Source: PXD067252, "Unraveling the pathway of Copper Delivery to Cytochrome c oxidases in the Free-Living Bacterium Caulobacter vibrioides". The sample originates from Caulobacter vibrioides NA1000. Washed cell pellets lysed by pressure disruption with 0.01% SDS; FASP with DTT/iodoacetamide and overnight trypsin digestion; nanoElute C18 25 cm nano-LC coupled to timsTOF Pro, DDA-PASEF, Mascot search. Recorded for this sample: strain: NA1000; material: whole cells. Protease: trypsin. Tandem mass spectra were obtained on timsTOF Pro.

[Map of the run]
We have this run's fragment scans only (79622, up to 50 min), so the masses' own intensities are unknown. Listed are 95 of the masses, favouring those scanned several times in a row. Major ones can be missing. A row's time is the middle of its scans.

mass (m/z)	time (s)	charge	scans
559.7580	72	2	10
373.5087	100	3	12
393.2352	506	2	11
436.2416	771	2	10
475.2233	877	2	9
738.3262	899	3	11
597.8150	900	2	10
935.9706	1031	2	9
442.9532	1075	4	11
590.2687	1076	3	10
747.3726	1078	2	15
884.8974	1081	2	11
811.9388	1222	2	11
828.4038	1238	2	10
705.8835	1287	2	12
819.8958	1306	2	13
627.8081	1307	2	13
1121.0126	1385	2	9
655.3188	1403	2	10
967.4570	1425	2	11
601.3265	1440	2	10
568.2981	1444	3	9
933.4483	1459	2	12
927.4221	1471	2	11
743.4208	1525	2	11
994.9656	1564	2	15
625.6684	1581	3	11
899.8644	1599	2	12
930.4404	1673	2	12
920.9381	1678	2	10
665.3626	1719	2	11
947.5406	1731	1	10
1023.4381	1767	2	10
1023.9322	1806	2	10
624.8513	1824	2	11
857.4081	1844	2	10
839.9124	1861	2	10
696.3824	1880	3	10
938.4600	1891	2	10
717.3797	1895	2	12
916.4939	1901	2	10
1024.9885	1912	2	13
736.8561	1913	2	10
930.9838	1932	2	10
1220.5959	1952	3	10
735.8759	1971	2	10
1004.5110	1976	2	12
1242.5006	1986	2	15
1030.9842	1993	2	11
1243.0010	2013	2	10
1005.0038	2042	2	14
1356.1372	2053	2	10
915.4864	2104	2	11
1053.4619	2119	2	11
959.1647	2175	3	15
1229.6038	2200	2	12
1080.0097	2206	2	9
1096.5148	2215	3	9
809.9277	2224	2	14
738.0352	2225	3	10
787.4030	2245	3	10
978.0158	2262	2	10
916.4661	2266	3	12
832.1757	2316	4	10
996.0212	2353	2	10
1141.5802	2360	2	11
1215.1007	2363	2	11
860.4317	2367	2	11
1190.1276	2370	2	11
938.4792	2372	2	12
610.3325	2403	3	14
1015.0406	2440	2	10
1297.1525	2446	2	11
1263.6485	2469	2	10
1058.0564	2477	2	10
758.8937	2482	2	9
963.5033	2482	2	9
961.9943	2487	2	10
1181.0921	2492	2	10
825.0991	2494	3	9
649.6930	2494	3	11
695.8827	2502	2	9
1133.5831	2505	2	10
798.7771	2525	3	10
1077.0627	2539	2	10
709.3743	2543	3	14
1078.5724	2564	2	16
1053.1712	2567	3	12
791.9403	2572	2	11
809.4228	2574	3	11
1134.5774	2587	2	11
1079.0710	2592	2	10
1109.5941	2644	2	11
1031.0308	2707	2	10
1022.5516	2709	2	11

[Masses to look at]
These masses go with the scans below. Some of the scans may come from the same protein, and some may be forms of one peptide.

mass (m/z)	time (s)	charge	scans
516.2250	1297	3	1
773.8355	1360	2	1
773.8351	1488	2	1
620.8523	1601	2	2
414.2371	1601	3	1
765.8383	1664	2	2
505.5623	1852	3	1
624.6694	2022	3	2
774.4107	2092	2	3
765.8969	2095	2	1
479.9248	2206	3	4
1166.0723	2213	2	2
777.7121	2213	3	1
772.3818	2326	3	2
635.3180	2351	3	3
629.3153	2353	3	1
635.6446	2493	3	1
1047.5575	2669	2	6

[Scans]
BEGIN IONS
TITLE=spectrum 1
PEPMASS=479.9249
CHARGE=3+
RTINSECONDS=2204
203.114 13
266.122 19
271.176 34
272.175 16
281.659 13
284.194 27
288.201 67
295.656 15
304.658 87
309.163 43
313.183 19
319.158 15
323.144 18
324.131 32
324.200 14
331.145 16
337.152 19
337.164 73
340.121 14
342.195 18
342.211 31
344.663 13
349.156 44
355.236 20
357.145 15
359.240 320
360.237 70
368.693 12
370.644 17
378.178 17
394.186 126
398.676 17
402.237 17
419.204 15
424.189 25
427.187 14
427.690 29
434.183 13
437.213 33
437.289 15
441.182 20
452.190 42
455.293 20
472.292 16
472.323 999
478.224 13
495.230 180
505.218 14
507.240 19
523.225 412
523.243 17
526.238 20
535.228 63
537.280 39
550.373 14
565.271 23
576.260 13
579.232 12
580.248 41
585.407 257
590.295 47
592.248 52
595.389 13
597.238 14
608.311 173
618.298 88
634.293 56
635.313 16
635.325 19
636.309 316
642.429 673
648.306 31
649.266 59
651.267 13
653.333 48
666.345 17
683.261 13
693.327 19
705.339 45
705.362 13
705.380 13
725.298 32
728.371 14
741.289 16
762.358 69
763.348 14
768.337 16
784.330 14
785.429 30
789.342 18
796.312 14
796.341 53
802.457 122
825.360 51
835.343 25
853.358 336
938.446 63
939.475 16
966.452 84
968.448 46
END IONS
Annotated peaks:
288.201  y(2)
359.240  y(3)
472.323  y(4)
585.407  y(5)
642.429  y(6)
802.457  y(7)
337.164  b(4)
394.186  b(5)
523.225  b(6)
636.309  b(7)
796.341  b(8)
398.676  b(8)++
853.358  b(9)
427.187  b(9)++
966.452  b(10)
271.176  y(2)-NH3
342.211  y(3)-NH3
455.293  y(4)-NH3
785.429  y(7)-NH3
505.218  b(6)-H2O
618.298  b(7)-H2O
835.343  b(9)-H2O
495.230  a(6)
608.311  a(7)
825.360  a(9)
938.446  a(10)
284.194  GLL internal
323.144  GAHG internal
324.131  HGE internal
331.145  LC[Carbamidomethyl]G internal
355.236  GLLA internal
437.213  HGEL internal
Call: AGAHGELC[Carbamidomethyl]GLLAIR
Confidence: near certain, 99%
Other possibilities: none close
From: Probable glycine dehydrogenase (decarboxylating) subunit 2 (gcvPB, Q9A354)

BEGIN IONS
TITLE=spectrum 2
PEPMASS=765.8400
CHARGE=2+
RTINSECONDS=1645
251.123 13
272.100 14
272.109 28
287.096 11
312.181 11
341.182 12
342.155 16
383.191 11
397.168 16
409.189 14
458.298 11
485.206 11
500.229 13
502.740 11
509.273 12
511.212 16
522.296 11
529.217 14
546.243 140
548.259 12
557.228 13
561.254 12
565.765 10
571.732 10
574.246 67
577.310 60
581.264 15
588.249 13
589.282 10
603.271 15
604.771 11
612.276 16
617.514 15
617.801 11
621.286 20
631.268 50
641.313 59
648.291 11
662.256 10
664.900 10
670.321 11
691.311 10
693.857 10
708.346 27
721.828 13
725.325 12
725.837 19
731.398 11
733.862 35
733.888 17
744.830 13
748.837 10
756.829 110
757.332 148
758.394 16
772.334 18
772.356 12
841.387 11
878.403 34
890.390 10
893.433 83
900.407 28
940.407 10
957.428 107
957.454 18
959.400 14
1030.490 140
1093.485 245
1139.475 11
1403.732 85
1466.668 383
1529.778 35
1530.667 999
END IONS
Annotated peaks:
641.313  y(5)
772.356  y(6)
900.407  y(7)
957.428  y(8)
621.286  y(10)++
574.246  b(5)
631.268  b(6)
577.310  y(5)-CH4SO
893.433  y(8)-CH4SO
940.407  y(8)-NH3
1030.490  y(9)-CH4SO
589.282  y(10)-CH4SO++
648.291  y(11)-NH3++
691.311  y(12)-H2O++
272.109  b(3)-H2O
603.271  a(6)
756.829  precursor-H2O++
757.332  precursor-NH3++
1530.667  precursor
Call: MSAFHGQMGM[Oxidation]YVR
Confidence: very likely, 85%
Other possibilities: none close
From: Probable glycine dehydrogenase (decarboxylating) subunit 2 (gcvPB, Q9A354)

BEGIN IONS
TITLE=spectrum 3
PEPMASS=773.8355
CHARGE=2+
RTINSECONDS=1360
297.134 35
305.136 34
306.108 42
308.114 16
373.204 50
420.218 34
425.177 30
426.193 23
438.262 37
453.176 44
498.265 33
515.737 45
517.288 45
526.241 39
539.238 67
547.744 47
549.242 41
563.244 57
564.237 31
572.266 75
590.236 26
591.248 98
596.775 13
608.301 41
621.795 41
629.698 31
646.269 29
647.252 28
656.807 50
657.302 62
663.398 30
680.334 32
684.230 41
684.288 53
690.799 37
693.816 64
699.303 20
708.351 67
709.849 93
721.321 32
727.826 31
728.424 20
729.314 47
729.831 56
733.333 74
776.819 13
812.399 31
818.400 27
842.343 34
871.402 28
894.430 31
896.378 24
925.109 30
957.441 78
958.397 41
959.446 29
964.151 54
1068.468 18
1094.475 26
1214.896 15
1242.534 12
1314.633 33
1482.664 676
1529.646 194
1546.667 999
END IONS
Relative to scan 2, the neutral mass is about 15.99 Da heavier. Shared peaks include that scan's y(8). Shifted by that mass: that scan's b(5) to 590.236, b(6) to 647.252.
Annotated peaks:
957.441  y(8)
1094.475  y(9)
547.744  y(9)++
656.807  y(11)++
306.108  b(3)
453.176  b(4)
590.236  b(5)
647.252  b(6)
420.218  y(3)-NH3
539.238  y(9)-NH3++
526.241  b(5)-CH4SO
Call: M[Oxidation]SAFHGQM[Oxidation]GMYVR
Confidence: toss-up, 60%
Other possibilities: M[Oxidation]SAFHGQMGM[Oxidation]YVR (long shot, 30%)
The fragments leave the site open.
From: Probable glycine dehydrogenase (decarboxylating) subunit 2 (gcvPB, Q9A354)

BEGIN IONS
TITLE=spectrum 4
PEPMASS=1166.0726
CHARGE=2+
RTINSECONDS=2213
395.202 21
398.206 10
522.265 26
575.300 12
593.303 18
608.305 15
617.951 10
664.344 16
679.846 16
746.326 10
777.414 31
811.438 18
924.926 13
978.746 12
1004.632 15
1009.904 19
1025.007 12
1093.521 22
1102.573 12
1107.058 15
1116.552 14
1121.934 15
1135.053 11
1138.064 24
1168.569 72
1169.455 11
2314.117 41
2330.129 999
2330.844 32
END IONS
Annotated peaks:
1093.521  y(9)
522.265  b(5)
593.303  b(6)
664.344  b(7)
777.414  b(8)
575.300  b(6)-H2O
Call: LGDHVAAIM[Oxidation]VTNPNTC[Carbamidomethyl]GLFER
Confidence: very likely, 90%
Other possibilities: none close
From: Probable glycine dehydrogenase (decarboxylating) subunit 2 (gcvPB, Q9A354)

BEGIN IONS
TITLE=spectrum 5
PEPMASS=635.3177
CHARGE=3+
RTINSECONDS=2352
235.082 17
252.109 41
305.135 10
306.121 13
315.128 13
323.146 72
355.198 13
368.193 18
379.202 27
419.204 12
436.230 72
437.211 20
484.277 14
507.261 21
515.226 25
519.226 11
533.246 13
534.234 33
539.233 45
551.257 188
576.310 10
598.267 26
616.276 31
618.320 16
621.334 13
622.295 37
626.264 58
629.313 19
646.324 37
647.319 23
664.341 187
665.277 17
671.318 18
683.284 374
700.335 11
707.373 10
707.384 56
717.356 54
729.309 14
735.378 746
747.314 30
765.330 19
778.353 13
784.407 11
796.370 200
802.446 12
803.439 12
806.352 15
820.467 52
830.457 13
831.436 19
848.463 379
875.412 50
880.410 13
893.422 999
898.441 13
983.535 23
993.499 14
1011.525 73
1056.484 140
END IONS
Annotated peaks:
379.202  y(3)
539.233  y(4)
626.264  y(5)
683.284  y(6)
796.370  y(7)
893.422  y(8)
1056.484  y(9)
252.109  b(2)
323.146  b(3)
436.230  b(4)
551.257  b(5)
664.341  b(6)
735.378  b(7)
368.193  b(7)++
848.463  b(8)
1011.525  b(9)
665.277  y(6)-H2O
778.353  y(7)-H2O
875.412  y(8)-H2O
235.082  b(2)-NH3
305.135  b(3)-H2O
306.121  b(3)-NH3
419.204  b(4)-NH3
533.246  b(5)-H2O
534.234  b(5)-NH3
646.324  b(6)-H2O
647.319  b(6)-NH3
830.457  b(8)-H2O
831.436  b(8)-NH3
707.384  a(7)
820.467  a(8)
983.535  a(9)
629.313  precursor-H2O+++
355.198  PLGS internal
437.211  HAID internal
515.226  PLGSC[Carbamidomethyl] internal
616.276  PLGSC[Carbamidomethyl]T internal
Call: NHAIDLALYPLGSC[Carbamidomethyl]TMK
Confidence: near certain, 99%
Other possibilities: none close
From: Probable glycine dehydrogenase (decarboxylating) subunit 2 (gcvPB, Q9A354)

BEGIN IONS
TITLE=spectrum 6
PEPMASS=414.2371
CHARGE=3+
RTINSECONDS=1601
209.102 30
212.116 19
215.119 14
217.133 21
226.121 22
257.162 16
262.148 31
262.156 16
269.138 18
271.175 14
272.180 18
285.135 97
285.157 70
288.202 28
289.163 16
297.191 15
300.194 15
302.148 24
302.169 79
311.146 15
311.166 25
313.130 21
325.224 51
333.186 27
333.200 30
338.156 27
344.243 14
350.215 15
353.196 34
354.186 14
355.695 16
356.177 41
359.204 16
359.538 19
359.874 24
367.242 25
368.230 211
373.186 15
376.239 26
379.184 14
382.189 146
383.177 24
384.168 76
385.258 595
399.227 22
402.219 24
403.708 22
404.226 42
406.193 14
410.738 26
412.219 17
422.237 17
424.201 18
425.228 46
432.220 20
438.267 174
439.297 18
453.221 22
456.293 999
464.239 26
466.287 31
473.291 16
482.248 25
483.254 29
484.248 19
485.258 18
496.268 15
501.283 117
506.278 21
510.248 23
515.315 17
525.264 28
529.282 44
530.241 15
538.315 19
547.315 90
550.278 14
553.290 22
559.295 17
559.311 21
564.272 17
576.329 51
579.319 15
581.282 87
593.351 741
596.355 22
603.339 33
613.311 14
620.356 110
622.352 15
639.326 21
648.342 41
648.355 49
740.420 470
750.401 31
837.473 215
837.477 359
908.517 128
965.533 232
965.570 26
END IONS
Annotated peaks:
288.202  y(2)
385.258  y(3)
456.293  y(4)
593.351  y(5)
740.420  y(6)
837.473  y(7)
908.517  y(8)
965.533  y(9)
547.315  y(10)++
333.186  b(3)
404.226  b(4)
501.283  b(5)
648.355  b(6)
271.175  y(2)-NH3
367.242  y(3)-H2O
368.230  y(3)-NH3
576.329  y(5)-NH3
484.248  b(5)-NH3
473.291  a(5)
620.356  a(6)
209.102  HA internal
226.121  GAP internal
257.162  KGA internal
285.135  FH internal
373.186  GAPF internal
382.189  PFH internal
453.221  APFH internal
550.278  PFHAP internal
Call: FKGAPFHAPLR
Confidence: near certain, 99%
Other possibilities: none close
From: Probable glycine dehydrogenase (decarboxylating) subunit 2 (gcvPB, Q9A354)

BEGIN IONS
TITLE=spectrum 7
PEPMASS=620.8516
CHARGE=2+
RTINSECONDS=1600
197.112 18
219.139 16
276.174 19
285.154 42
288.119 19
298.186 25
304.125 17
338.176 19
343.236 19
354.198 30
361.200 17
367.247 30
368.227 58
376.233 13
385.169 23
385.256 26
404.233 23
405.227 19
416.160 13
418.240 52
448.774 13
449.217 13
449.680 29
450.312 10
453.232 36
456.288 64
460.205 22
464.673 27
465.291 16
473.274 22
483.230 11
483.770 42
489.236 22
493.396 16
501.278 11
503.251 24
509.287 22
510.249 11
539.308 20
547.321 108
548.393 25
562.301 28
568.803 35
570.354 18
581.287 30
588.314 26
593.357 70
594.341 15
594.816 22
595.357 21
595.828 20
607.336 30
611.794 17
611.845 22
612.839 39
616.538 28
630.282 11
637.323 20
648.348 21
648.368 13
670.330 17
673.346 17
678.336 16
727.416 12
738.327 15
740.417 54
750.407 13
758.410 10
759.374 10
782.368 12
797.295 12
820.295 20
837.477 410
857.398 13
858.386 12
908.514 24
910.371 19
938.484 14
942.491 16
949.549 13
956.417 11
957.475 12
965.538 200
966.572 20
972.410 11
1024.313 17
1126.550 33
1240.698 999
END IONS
The same neutral mass as scan 6, at another charge and at about the same time. The peaks in common include that scan's y(3), y(4), y(5), y(6), y(7), y(8), y(9) and y(10)++.
Annotated peaks:
385.256  y(3)
456.288  y(4)
593.357  y(5)
740.417  y(6)
837.477  y(7)
908.514  y(8)
965.538  y(9)
547.321  y(10)++
276.174  b(2)
404.233  b(4)
501.278  b(5)
648.348  b(6)
367.247  y(3)-H2O
368.227  y(3)-NH3
376.233  a(4)
611.845  precursor-H2O++
1240.698  precursor
Call: FKGAPFHAPLR
Confidence: near certain, 99%
Other possibilities: none close
From: Probable glycine dehydrogenase (decarboxylating) subunit 2 (gcvPB, Q9A354)

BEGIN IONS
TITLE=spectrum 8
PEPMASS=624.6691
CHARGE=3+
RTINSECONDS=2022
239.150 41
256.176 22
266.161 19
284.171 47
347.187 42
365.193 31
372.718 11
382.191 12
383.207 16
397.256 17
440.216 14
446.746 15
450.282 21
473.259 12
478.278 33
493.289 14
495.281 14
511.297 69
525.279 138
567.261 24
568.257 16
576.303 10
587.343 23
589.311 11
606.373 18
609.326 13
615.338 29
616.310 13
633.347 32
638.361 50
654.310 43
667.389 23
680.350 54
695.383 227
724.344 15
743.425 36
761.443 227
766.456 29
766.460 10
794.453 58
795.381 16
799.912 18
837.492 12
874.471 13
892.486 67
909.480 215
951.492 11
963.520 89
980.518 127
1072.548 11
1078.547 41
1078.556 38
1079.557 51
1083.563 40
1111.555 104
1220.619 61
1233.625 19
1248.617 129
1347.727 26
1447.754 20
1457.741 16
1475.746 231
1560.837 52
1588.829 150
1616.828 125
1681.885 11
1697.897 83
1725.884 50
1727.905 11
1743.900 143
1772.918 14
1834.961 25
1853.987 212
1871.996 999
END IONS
Annotated peaks:
284.171  y(2)
397.256  y(3)
511.297  y(4)
761.443  y(6)
892.486  y(7)
446.746  y(7)++
963.520  y(8)
1078.547  y(9)
589.311  y(10)++
1347.727  y(12)
1616.828  y(15)
1772.918  y(16)
256.176  b(2)
525.279  b(5)
638.361  b(6)
695.383  b(7)
794.453  b(8)
909.480  b(9)
980.518  b(10)
1111.555  b(11)
1248.617  b(12)
1475.746  b(14)
1588.829  b(15)
1725.884  b(16)
266.161  y(2)-H2O
493.289  y(4)-H2O
799.912  y(15)-H2O++
239.150  b(2)-NH3
1457.741  b(14)-H2O
667.389  a(7)
766.456  a(8)
1083.563  a(11)
1220.619  a(12)
1447.754  a(14)
1560.837  a(15)
1697.897  a(16)
1871.996  precursor
365.193  HIN internal
382.191  MHI internal
440.216  PGDLG internal
478.278  HINL internal
1079.557  y(9) isotope
Call: VRPGDLGVDAMHINLHK
Confidence: near certain, 99%
Other possibilities: none close
From: Probable glycine dehydrogenase (decarboxylating) subunit 2 (gcvPB, Q9A354)

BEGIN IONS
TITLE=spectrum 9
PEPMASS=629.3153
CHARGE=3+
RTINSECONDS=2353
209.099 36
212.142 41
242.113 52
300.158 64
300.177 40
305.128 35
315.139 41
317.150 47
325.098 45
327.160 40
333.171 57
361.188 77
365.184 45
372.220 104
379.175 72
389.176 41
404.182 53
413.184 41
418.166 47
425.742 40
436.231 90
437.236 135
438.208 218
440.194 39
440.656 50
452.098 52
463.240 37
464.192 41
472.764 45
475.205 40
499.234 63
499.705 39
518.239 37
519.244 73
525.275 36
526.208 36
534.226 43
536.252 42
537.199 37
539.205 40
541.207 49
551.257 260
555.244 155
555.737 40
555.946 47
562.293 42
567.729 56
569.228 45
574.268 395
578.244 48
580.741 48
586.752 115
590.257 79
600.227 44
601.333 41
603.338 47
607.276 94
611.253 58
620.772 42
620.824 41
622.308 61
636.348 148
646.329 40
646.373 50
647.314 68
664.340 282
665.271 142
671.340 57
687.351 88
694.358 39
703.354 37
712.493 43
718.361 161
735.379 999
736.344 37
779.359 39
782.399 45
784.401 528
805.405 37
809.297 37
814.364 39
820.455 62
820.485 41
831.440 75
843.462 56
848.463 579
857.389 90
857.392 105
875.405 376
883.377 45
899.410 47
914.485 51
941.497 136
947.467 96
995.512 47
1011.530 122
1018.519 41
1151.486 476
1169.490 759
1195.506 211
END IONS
Relative to scan 5, the neutral mass is about 18.01 Da lighter. Recurring here: that scan's b(4), b(5), b(6), b(7), b(8) and b(9). Moved by the same mass: scan 5's y(3) to 361.188, y(6) to 665.271, y(8) to 875.405.
Annotated peaks:
361.188  y(3)
665.271  y(6)
875.405  y(8)
438.208  y(8)++
782.399  y(14)++
436.231  b(4)
551.257  b(5)
664.340  b(6)
735.379  b(7)
848.463  b(8)
1011.530  b(9)
534.226  b(5)-NH3
646.329  b(6)-H2O
647.314  b(6)-NH3
831.440  b(8)-NH3
636.348  a(6)
300.158  AID internal
Call: NHAIDLALYPLGSC[Carbamidomethyl]T[Dehydrated]MK
Confidence: toss-up, 50%
Other possibilities: NHAIDLALYPLGS[Dehydrated]C[Carbamidomethyl]TMK (long shot, 10%)
The fragments leave the site open.
From: Probable glycine dehydrogenase (decarboxylating) subunit 2 (gcvPB, Q9A354), if the peptide is right

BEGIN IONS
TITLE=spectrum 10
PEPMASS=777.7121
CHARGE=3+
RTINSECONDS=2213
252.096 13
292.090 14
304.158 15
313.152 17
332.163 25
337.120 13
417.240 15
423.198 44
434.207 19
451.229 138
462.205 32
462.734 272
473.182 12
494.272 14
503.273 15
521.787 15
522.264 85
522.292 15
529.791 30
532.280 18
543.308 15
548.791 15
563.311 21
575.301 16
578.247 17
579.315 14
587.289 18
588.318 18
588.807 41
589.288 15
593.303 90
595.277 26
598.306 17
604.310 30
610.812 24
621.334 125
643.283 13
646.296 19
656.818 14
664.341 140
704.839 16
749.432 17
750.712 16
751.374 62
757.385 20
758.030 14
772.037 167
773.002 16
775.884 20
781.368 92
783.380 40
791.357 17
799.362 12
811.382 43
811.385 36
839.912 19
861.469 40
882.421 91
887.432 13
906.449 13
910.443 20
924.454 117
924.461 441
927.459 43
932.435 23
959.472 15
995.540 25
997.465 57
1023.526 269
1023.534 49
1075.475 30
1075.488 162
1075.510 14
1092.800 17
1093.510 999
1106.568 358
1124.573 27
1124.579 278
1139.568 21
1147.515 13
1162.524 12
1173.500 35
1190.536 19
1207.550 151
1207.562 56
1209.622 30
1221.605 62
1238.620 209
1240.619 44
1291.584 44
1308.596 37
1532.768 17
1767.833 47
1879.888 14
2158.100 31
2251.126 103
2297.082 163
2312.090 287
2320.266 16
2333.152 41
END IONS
The same neutral mass as scan 4, at another charge and at about the same time. Recurring here: that scan's b(5), b(6), b(7) and y(9).
Annotated peaks:
304.158  y(2)
451.229  y(3)
621.334  y(5)
781.368  y(6)
882.421  y(7)
1093.510  y(9)
1207.550  y(10)
1308.596  y(11)
423.198  b(4)
522.264  b(5)
593.303  b(6)
664.341  b(7)
924.461  b(9)
462.734  b(9)++
1023.526  b(10)
1124.579  b(11)
1238.620  b(12)
775.884  b(15)++
434.207  y(3)-NH3
604.310  y(5)-NH3
1075.488  y(9)-H2O
1190.536  y(10)-NH3
595.277  y(10)-H2O++
1291.584  y(11)-NH3
646.296  y(11)-NH3++
906.449  b(9)-H2O
1106.568  b(11)-H2O
610.812  b(12)-H2O++
932.435  b(18)-NH3++
494.272  a(5)
995.540  a(10)
772.037  precursor-NH3+++
313.152  TNP internal
332.163  AIM[Oxidation] internal
473.182  PNTC[Carbamidomethyl] internal
643.283  PNTC[Carbamidomethyl]GL internal
Call: LGDHVAAIM[Oxidation]VTNPNTC[Carbamidomethyl]GLFER
Confidence: near certain, 98%
Other possibilities: none close
From: Probable glycine dehydrogenase (decarboxylating) subunit 2 (gcvPB, Q9A354)

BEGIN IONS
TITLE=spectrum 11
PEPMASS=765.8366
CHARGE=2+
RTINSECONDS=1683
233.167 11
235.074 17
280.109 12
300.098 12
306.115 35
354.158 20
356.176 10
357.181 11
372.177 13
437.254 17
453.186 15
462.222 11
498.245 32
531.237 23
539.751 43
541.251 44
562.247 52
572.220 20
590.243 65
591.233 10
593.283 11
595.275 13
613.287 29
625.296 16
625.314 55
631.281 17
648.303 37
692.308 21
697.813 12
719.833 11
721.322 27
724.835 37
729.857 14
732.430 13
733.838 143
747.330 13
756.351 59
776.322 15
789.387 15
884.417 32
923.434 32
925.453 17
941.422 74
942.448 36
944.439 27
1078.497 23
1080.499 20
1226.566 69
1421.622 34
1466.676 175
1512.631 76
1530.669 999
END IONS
Annotated peaks:
437.254  y(3)
625.314  y(5)
756.351  y(6)
884.417  y(7)
941.422  y(8)
1078.497  y(9)
539.751  y(9)++
613.287  y(10)++
692.308  y(12)++
235.074  b(2)
306.115  b(3)
453.186  b(4)
590.243  b(5)
531.237  y(9)-NH3++
572.220  b(5)-H2O
562.247  a(5)
733.838  precursor-CH4SO++
1530.669  precursor
Call: M[Oxidation]SAFHGQMGMYVR
Confidence: near certain, 99%
Other possibilities: none close
From: Probable glycine dehydrogenase (decarboxylating) subunit 2 (gcvPB, Q9A354)

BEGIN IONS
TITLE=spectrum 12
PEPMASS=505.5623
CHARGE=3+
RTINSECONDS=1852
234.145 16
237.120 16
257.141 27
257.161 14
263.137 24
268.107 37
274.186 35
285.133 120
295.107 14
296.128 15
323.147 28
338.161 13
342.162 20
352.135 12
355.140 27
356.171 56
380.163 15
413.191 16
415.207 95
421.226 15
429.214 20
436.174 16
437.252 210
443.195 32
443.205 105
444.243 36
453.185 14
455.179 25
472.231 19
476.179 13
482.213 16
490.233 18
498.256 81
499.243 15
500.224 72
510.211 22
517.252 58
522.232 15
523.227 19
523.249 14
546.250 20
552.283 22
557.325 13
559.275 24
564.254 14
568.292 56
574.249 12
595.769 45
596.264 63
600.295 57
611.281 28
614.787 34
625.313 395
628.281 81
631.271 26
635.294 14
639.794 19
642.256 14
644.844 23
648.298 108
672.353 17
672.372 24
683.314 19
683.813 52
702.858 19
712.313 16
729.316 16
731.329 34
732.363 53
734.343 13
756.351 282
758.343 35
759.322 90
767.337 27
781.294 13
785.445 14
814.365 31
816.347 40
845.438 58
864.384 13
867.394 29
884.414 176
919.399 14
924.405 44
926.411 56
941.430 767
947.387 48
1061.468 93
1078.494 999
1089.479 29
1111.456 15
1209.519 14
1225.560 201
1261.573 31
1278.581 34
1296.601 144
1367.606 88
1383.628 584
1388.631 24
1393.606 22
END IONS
Against scan 11, this peptide measures about 15.99 Da lighter. Shared peaks include scan 11's y(3), y(5), y(6), y(7), y(8) and y(9). Shifted by that mass: scan 11's b(5) to 574.249.
Annotated peaks:
274.186  y(2)
437.252  y(3)
568.292  y(4)
625.313  y(5)
756.351  y(6)
884.414  y(7)
941.430  y(8)
1078.494  y(9)
1225.560  y(10)
1296.601  y(11)
1383.628  y(12)
574.249  b(5)
631.271  b(6)
759.322  b(7)
380.163  b(7)++
947.387  b(9)
257.161  y(2)-NH3
867.394  y(7)-NH3
924.405  y(8)-NH3
1061.468  y(9)-NH3
683.314  y(12)-H2O++
683.813  y(12)-NH3++
546.250  a(5)
731.329  a(7)
257.141  FH-CO internal
263.137  YV internal
285.133  FH internal
323.147  HGQ internal
352.135  GMY internal
356.171  AFH internal
413.191  AFHG internal
443.205  SAFH internal
Call: MSAFHGQMGMYVR
Confidence: near certain, 99%
Other possibilities: none close
From: Probable glycine dehydrogenase (decarboxylating) subunit 2 (gcvPB, Q9A354)
Another precursor seems to contribute: LDSDKLIYATYSK, 3+, precursor 506.27. Ions: y(2) 234.145, y(4) 498.256, b(5) 559.275, b(6) 672.353, b(7) 785.445, y(7) 845.438

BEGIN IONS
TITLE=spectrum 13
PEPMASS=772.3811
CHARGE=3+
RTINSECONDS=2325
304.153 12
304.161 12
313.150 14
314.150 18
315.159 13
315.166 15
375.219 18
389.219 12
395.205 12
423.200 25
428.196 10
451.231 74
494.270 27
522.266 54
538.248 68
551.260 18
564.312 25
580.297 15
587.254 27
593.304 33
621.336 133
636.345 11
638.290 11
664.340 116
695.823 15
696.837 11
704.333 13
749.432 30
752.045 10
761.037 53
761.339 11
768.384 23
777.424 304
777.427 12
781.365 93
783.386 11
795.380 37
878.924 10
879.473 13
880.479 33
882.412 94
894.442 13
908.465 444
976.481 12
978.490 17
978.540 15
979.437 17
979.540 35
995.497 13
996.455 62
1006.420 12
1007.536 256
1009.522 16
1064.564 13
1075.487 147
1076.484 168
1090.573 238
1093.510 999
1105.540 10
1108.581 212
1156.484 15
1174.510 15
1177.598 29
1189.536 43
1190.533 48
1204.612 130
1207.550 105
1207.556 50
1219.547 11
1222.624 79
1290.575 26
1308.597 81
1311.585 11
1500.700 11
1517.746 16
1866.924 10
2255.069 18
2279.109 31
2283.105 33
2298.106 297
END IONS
Compared with scan 10, this peptide measures about 15.99 Da lighter. Recurring here: scan 10's y(2), y(3), y(5), y(6), y(7), y(9), y(10) and y(11). Moved by the same mass: that scan's b(9) to 908.465, b(10) to 1007.536, b(11) to 1108.581, b(12) to 1222.624.
Annotated peaks:
304.161  y(2)
451.231  y(3)
564.312  y(4)
621.336  y(5)
781.365  y(6)
882.412  y(7)
996.455  y(8)
1093.510  y(9)
1207.550  y(10)
1308.597  y(11)
704.333  y(12)++
423.200  b(4)
522.266  b(5)
593.304  b(6)
664.340  b(7)
777.424  b(8)
389.219  b(8)++
908.465  b(9)
1007.536  b(10)
1108.581  b(11)
1222.624  b(12)
979.437  y(8)-NH3
1076.484  y(9)-NH3
538.248  y(9)-H2O++
1189.536  y(10)-H2O
1190.533  y(10)-NH3
695.823  y(12)-NH3++
761.339  y(13)-NH3++
1090.573  b(11)-H2O
1204.612  b(12)-H2O
1517.746  b(15)-NH3
395.205  a(4)
494.270  a(5)
636.345  a(7)
749.432  a(8)
979.540  a(10)
313.150  TNP internal
315.166  VTN internal
Call: LGDHVAAIMVTNPNTC[Carbamidomethyl]GLFER
Confidence: near certain, 99%
Other possibilities: none close
From: Probable glycine dehydrogenase (decarboxylating) subunit 2 (gcvPB, Q9A354)

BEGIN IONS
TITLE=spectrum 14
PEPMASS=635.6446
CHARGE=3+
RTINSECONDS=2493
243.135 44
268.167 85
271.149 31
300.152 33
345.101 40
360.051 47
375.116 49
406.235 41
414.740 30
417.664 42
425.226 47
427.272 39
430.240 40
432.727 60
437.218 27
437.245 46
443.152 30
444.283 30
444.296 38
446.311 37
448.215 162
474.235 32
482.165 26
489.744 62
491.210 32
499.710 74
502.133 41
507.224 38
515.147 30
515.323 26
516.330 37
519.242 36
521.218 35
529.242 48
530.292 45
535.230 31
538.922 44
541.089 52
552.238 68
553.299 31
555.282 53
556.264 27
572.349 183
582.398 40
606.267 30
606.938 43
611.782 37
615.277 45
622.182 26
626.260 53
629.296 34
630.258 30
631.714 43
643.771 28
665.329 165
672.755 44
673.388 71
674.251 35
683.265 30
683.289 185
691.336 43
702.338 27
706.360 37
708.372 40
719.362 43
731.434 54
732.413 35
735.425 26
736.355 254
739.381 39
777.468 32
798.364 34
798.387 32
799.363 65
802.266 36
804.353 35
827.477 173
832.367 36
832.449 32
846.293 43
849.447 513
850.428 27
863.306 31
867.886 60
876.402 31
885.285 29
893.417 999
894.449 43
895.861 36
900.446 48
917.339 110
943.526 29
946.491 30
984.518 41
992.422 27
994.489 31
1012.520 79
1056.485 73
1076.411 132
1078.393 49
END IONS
Relative to scan 5, the neutral mass is about 0.98 Da heavier. Shared peaks include scan 5's y(5), y(6), y(8) and y(9). Moved by the same mass: scan 5's b(4) to 437.218, b(5) to 552.238, b(6) to 665.329, b(7) to 736.355, b(8) to 849.447.
Annotated peaks:
626.260  y(5)
683.289  y(6)
893.417  y(8)
1056.485  y(9)
437.218  b(4)
552.238  b(5)
665.329  b(6)
736.355  b(7)
849.447  b(8)
425.226  b(8)++
1012.520  b(9)
555.282  b(10)++
521.218  y(4)-H2O
876.402  y(8)-NH3
994.489  b(9)-H2O
984.518  a(9)
268.167  PLG internal
300.152  AID internal
Call: N[Deamidated]HAIDLALYPLGSC[Carbamidomethyl]TMK
Confidence: near certain, 98%
Other possibilities: none close
From: Probable glycine dehydrogenase (decarboxylating) subunit 2 (gcvPB, Q9A354)

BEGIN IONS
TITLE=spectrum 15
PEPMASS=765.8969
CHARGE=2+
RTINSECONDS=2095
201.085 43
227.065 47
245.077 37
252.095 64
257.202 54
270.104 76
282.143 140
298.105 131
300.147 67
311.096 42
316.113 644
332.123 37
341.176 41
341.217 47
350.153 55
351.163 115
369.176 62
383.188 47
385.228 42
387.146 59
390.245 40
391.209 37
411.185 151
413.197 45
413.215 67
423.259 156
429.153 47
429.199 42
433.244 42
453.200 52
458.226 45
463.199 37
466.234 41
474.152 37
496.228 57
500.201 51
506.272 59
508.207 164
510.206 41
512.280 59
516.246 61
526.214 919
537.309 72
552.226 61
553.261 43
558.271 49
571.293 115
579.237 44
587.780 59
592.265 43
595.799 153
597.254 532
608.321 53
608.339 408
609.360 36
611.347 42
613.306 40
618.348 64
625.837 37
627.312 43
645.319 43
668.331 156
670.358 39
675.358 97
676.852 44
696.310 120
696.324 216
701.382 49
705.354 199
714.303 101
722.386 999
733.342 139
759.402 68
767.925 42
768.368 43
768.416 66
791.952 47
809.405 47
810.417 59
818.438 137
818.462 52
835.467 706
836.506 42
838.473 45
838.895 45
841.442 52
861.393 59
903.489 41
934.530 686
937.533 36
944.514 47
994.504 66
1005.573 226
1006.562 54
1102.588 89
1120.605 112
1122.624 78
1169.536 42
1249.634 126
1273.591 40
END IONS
Annotated peaks:
423.259  y(3)
537.309  y(4)
608.339  y(5)
722.386  y(6)
835.467  y(7)
934.530  y(8)
1005.573  y(9)
1120.605  y(10)
1249.634  y(11)
282.143  b(3)
411.185  b(4)
526.214  b(5)
597.254  b(6)
696.324  b(7)
809.405  b(8)
705.354  y(6)-NH3
818.438  y(7)-NH3
1102.588  y(10)-H2O
701.382  y(13)-H2O++
508.207  b(5)-H2O
579.237  b(6)-H2O
201.085  AE internal
227.065  ED-H2O internal
245.077  ED internal
298.105  AED-H2O internal
316.113  AED internal
413.215  LNAN internal
Call: [Gln->pyro-Glu]-QVAEDAVLNANYIK
Confidence: near certain, 99%
Other possibilities: none close
From: Probable glycine dehydrogenase (decarboxylating) subunit 2 (gcvPB, Q9A354)

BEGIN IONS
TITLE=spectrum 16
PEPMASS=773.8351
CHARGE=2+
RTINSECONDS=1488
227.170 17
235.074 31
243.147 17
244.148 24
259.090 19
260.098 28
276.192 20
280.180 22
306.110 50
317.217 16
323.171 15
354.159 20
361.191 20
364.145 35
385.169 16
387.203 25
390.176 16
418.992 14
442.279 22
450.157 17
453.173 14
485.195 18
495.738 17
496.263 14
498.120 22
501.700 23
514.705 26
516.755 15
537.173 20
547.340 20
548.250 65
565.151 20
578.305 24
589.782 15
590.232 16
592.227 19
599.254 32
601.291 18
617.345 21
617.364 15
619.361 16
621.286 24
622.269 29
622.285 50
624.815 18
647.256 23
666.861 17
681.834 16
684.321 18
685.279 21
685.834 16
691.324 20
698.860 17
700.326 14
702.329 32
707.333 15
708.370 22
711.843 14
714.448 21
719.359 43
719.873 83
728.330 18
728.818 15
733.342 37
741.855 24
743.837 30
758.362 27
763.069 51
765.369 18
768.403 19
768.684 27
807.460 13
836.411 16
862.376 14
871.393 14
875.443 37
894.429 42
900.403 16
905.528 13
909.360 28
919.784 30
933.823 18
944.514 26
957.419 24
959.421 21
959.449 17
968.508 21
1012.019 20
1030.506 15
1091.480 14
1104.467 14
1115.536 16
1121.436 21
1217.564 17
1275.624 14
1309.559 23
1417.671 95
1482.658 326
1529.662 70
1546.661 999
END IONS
Annotated peaks:
900.403  y(7)
957.419  y(8)
621.286  y(10)++
700.326  y(12)++
235.074  b(2)
306.110  b(3)
453.173  b(4)
590.232  b(5)
647.256  b(6)
691.324  y(12)-H2O++
1546.661  precursor
Call: M[Oxidation]SAFHGQM[Oxidation]GMYVR
Confidence: toss-up, 50%
Other possibilities: M[Oxidation]SAFHGQMGM[Oxidation]YVR (toss-up, 40%)
The fragments leave the site open.
From: Probable glycine dehydrogenase (decarboxylating) subunit 2 (gcvPB, Q9A354)

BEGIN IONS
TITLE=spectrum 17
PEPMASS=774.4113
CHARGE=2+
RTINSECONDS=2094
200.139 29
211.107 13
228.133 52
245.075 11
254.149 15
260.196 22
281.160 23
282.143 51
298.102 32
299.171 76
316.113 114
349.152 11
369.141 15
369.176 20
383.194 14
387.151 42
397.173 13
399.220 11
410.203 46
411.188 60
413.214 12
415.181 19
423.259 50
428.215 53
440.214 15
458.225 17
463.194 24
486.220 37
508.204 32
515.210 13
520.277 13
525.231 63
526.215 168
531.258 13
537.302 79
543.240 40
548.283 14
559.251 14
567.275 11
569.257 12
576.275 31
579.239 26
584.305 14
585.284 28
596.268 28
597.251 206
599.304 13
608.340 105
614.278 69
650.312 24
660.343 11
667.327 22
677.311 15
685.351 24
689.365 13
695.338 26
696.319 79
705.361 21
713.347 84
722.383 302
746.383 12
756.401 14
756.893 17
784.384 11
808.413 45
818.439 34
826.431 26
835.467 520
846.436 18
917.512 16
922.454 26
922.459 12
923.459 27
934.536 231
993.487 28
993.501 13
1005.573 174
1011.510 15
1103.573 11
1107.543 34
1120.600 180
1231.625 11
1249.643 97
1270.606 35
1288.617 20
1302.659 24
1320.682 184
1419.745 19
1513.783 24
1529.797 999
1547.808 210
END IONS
Compared with scan 15, the neutral mass is about 17.03 Da heavier. Shared peaks include that scan's y(4), y(5), y(6), y(7), y(8), y(9), y(10) and y(11). Moved by the same mass: that scan's b(3) to 299.171, b(4) to 428.215, b(5) to 543.240, b(6) to 614.278, b(7) to 713.347.
Annotated peaks:
260.196  y(2)
423.259  y(3)
537.302  y(4)
608.340  y(5)
722.383  y(6)
835.467  y(7)
934.536  y(8)
1005.573  y(9)
1120.600  y(10)
1249.643  y(11)
1320.682  y(12)
1419.745  y(13)
228.133  b(2)
299.171  b(3)
428.215  b(4)
543.240  b(5)
614.278  b(6)
713.347  b(7)
826.431  b(8)
1011.510  b(10)
1288.617  b(12)
520.277  y(4)-NH3
705.361  y(6)-NH3
818.439  y(7)-NH3
917.512  y(8)-NH3
1103.573  y(10)-NH3
1231.625  y(11)-H2O
1302.659  y(12)-H2O
211.107  b(2)-NH3
281.160  b(3)-H2O
282.143  b(3)-NH3
410.203  b(4)-H2O
411.188  b(4)-NH3
525.231  b(5)-H2O
526.215  b(5)-NH3
596.268  b(6)-H2O
597.251  b(6)-NH3
695.338  b(7)-H2O
696.319  b(7)-NH3
808.413  b(8)-H2O
922.459  b(9)-H2O
993.501  b(10)-H2O
1107.543  b(11)-H2O
1270.606  b(12)-H2O
200.139  a(2)
685.351  a(7)
1547.808  precursor
245.075  ED internal
298.102  AED-H2O internal
316.113  AED internal
349.152  ANY internal
387.151  AEDA internal
413.214  LNAN internal
415.181  VAED internal
463.194  NANY internal
Call: QVAEDAVLNANYIK
Confidence: near certain, 99%
Other possibilities: none close
From: Probable glycine dehydrogenase (decarboxylating) subunit 2 (gcvPB, Q9A354)

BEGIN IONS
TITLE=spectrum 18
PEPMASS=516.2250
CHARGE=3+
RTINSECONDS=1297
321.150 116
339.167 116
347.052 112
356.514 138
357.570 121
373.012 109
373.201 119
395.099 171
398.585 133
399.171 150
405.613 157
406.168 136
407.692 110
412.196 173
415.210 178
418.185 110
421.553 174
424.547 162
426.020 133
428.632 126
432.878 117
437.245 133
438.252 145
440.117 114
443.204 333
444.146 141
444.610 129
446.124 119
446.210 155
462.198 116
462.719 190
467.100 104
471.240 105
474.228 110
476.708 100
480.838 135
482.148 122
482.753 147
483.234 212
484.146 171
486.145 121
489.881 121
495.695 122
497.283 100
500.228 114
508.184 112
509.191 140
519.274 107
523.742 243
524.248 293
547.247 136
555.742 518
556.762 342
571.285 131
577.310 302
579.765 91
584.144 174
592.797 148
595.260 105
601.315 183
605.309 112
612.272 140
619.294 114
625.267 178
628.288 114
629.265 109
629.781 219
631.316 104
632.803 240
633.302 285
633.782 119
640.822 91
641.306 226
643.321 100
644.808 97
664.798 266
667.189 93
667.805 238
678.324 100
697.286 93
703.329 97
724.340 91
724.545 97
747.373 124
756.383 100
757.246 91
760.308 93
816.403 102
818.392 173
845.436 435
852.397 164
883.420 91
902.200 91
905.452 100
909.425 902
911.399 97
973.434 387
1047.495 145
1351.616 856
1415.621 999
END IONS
Against scan 12, the neutral mass is about 31.99 Da heavier. The peaks in common include scan 12's y(3). Shifted by that mass: that scan's y(8) to 973.434, y(12) to 1415.621.
Annotated peaks:
437.245  y(3)
641.306  y(5)
973.434  y(8)
555.742  y(9)++
664.798  y(11)++
1415.621  y(12)
577.310  y(5)-CH4SO
724.340  y(6)-CH4SO
852.397  y(7)-CH4SO
909.425  y(8)-CH4SO
523.742  y(9)-CH4SO++
1351.616  y(12)-CH4SO
524.248  y(9)-CH4SO++ isotope
Call: MSAFHGQM[Oxidation]GM[Oxidation]YVR
Confidence: very likely, 90%
Other possibilities: none close
From: Probable glycine dehydrogenase (decarboxylating) subunit 2 (gcvPB, Q9A354)

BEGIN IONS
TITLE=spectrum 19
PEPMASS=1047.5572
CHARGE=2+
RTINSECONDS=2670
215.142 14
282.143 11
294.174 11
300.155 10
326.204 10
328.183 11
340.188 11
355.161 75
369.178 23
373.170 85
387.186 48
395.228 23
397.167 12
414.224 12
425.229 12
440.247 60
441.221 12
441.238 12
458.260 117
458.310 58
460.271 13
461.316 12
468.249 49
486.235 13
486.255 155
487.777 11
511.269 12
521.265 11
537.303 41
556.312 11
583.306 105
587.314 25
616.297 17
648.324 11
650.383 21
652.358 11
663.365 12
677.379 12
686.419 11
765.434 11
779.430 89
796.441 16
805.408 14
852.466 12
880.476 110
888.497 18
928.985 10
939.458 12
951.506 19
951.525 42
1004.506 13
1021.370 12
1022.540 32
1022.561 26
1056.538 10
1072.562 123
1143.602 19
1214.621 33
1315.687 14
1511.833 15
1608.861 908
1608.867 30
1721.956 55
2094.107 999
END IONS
Annotated peaks:
458.310  y(4)
686.419  y(6)
1072.562  y(10)
1143.602  y(11)
1214.621  y(12)
1315.687  y(13)
1608.861  y(16)
1721.956  y(17)
373.170  b(4)
486.255  b(5)
583.306  b(6)
779.430  b(8)
880.476  b(9)
951.506  b(10)
1022.561  b(11)
556.312  y(5)-NH3
852.466  y(17)-H2O++
355.161  b(4)-H2O
468.249  b(5)-H2O
458.260  a(5)
2094.107  precursor
395.228  PPVT internal
440.247  PVTAA internal
537.303  PPVTAA internal
Call: TGVDLPPVTAAPSSDLN[Deamidated]GLLR
Confidence: very likely, 90%
Other possibilities: none close
From: Probable glycine dehydrogenase (decarboxylating) subunit 2 (gcvPB, Q9A354)

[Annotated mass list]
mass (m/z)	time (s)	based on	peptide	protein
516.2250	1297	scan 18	MSAFHGQM[Oxidation]GM[Oxidation]YVR	gcvPB
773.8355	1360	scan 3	M[Oxidation]SAFHGQM[Oxidation]GMYVR (site uncertain)	gcvPB
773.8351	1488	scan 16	M[Oxidation]SAFHGQM[Oxidation]GMYVR (site uncertain)	gcvPB
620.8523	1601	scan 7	FKGAPFHAPLR	gcvPB
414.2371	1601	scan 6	FKGAPFHAPLR	gcvPB
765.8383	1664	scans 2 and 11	M[Oxidation]SAFHGQMGMYVR	gcvPB
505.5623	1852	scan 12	MSAFHGQMGMYVR	gcvPB
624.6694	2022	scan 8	VRPGDLGVDAMHINLHK	gcvPB
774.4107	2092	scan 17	QVAEDAVLNANYIK	gcvPB
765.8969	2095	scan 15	[Gln->pyro-Glu]-QVAEDAVLNANYIK	gcvPB
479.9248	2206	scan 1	AGAHGELC[Carbamidomethyl]GLLAIR	gcvPB
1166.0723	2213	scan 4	LGDHVAAIM[Oxidation]VTNPNTC[Carbamidomethyl]GLFER	gcvPB
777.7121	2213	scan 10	LGDHVAAIM[Oxidation]VTNPNTC[Carbamidomethyl]GLFER	gcvPB
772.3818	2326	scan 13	LGDHVAAIMVTNPNTC[Carbamidomethyl]GLFER	gcvPB
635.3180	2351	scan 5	NHAIDLALYPLGSC[Carbamidomethyl]TMK	gcvPB
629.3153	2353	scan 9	NHAIDLALYPLGSC[Carbamidomethyl]T[Dehydrated]MK (uncertain)	gcvPB, if the peptide is right
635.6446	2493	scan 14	N[Deamidated]HAIDLALYPLGSC[Carbamidomethyl]TMK	gcvPB
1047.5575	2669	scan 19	TGVDLPPVTAAPSSDLN[Deamidated]GLLR	gcvPB

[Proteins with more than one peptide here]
- Scans 1, 2, 3, 4, 5, 6, 7, 8, 10, 11, 12, 13, 14, 15, 16, 17, 18 and 19: 8 peptides of Probable glycine dehydrogenase (decarboxylating) subunit 2 (gcvPB, Q9A354). These scans cover residues 45-65, 90-106, 162-175, 230-250, 280-296, 352-364, 379-392 and 488-498 of its 524 residues. Scan 9 may belong here too.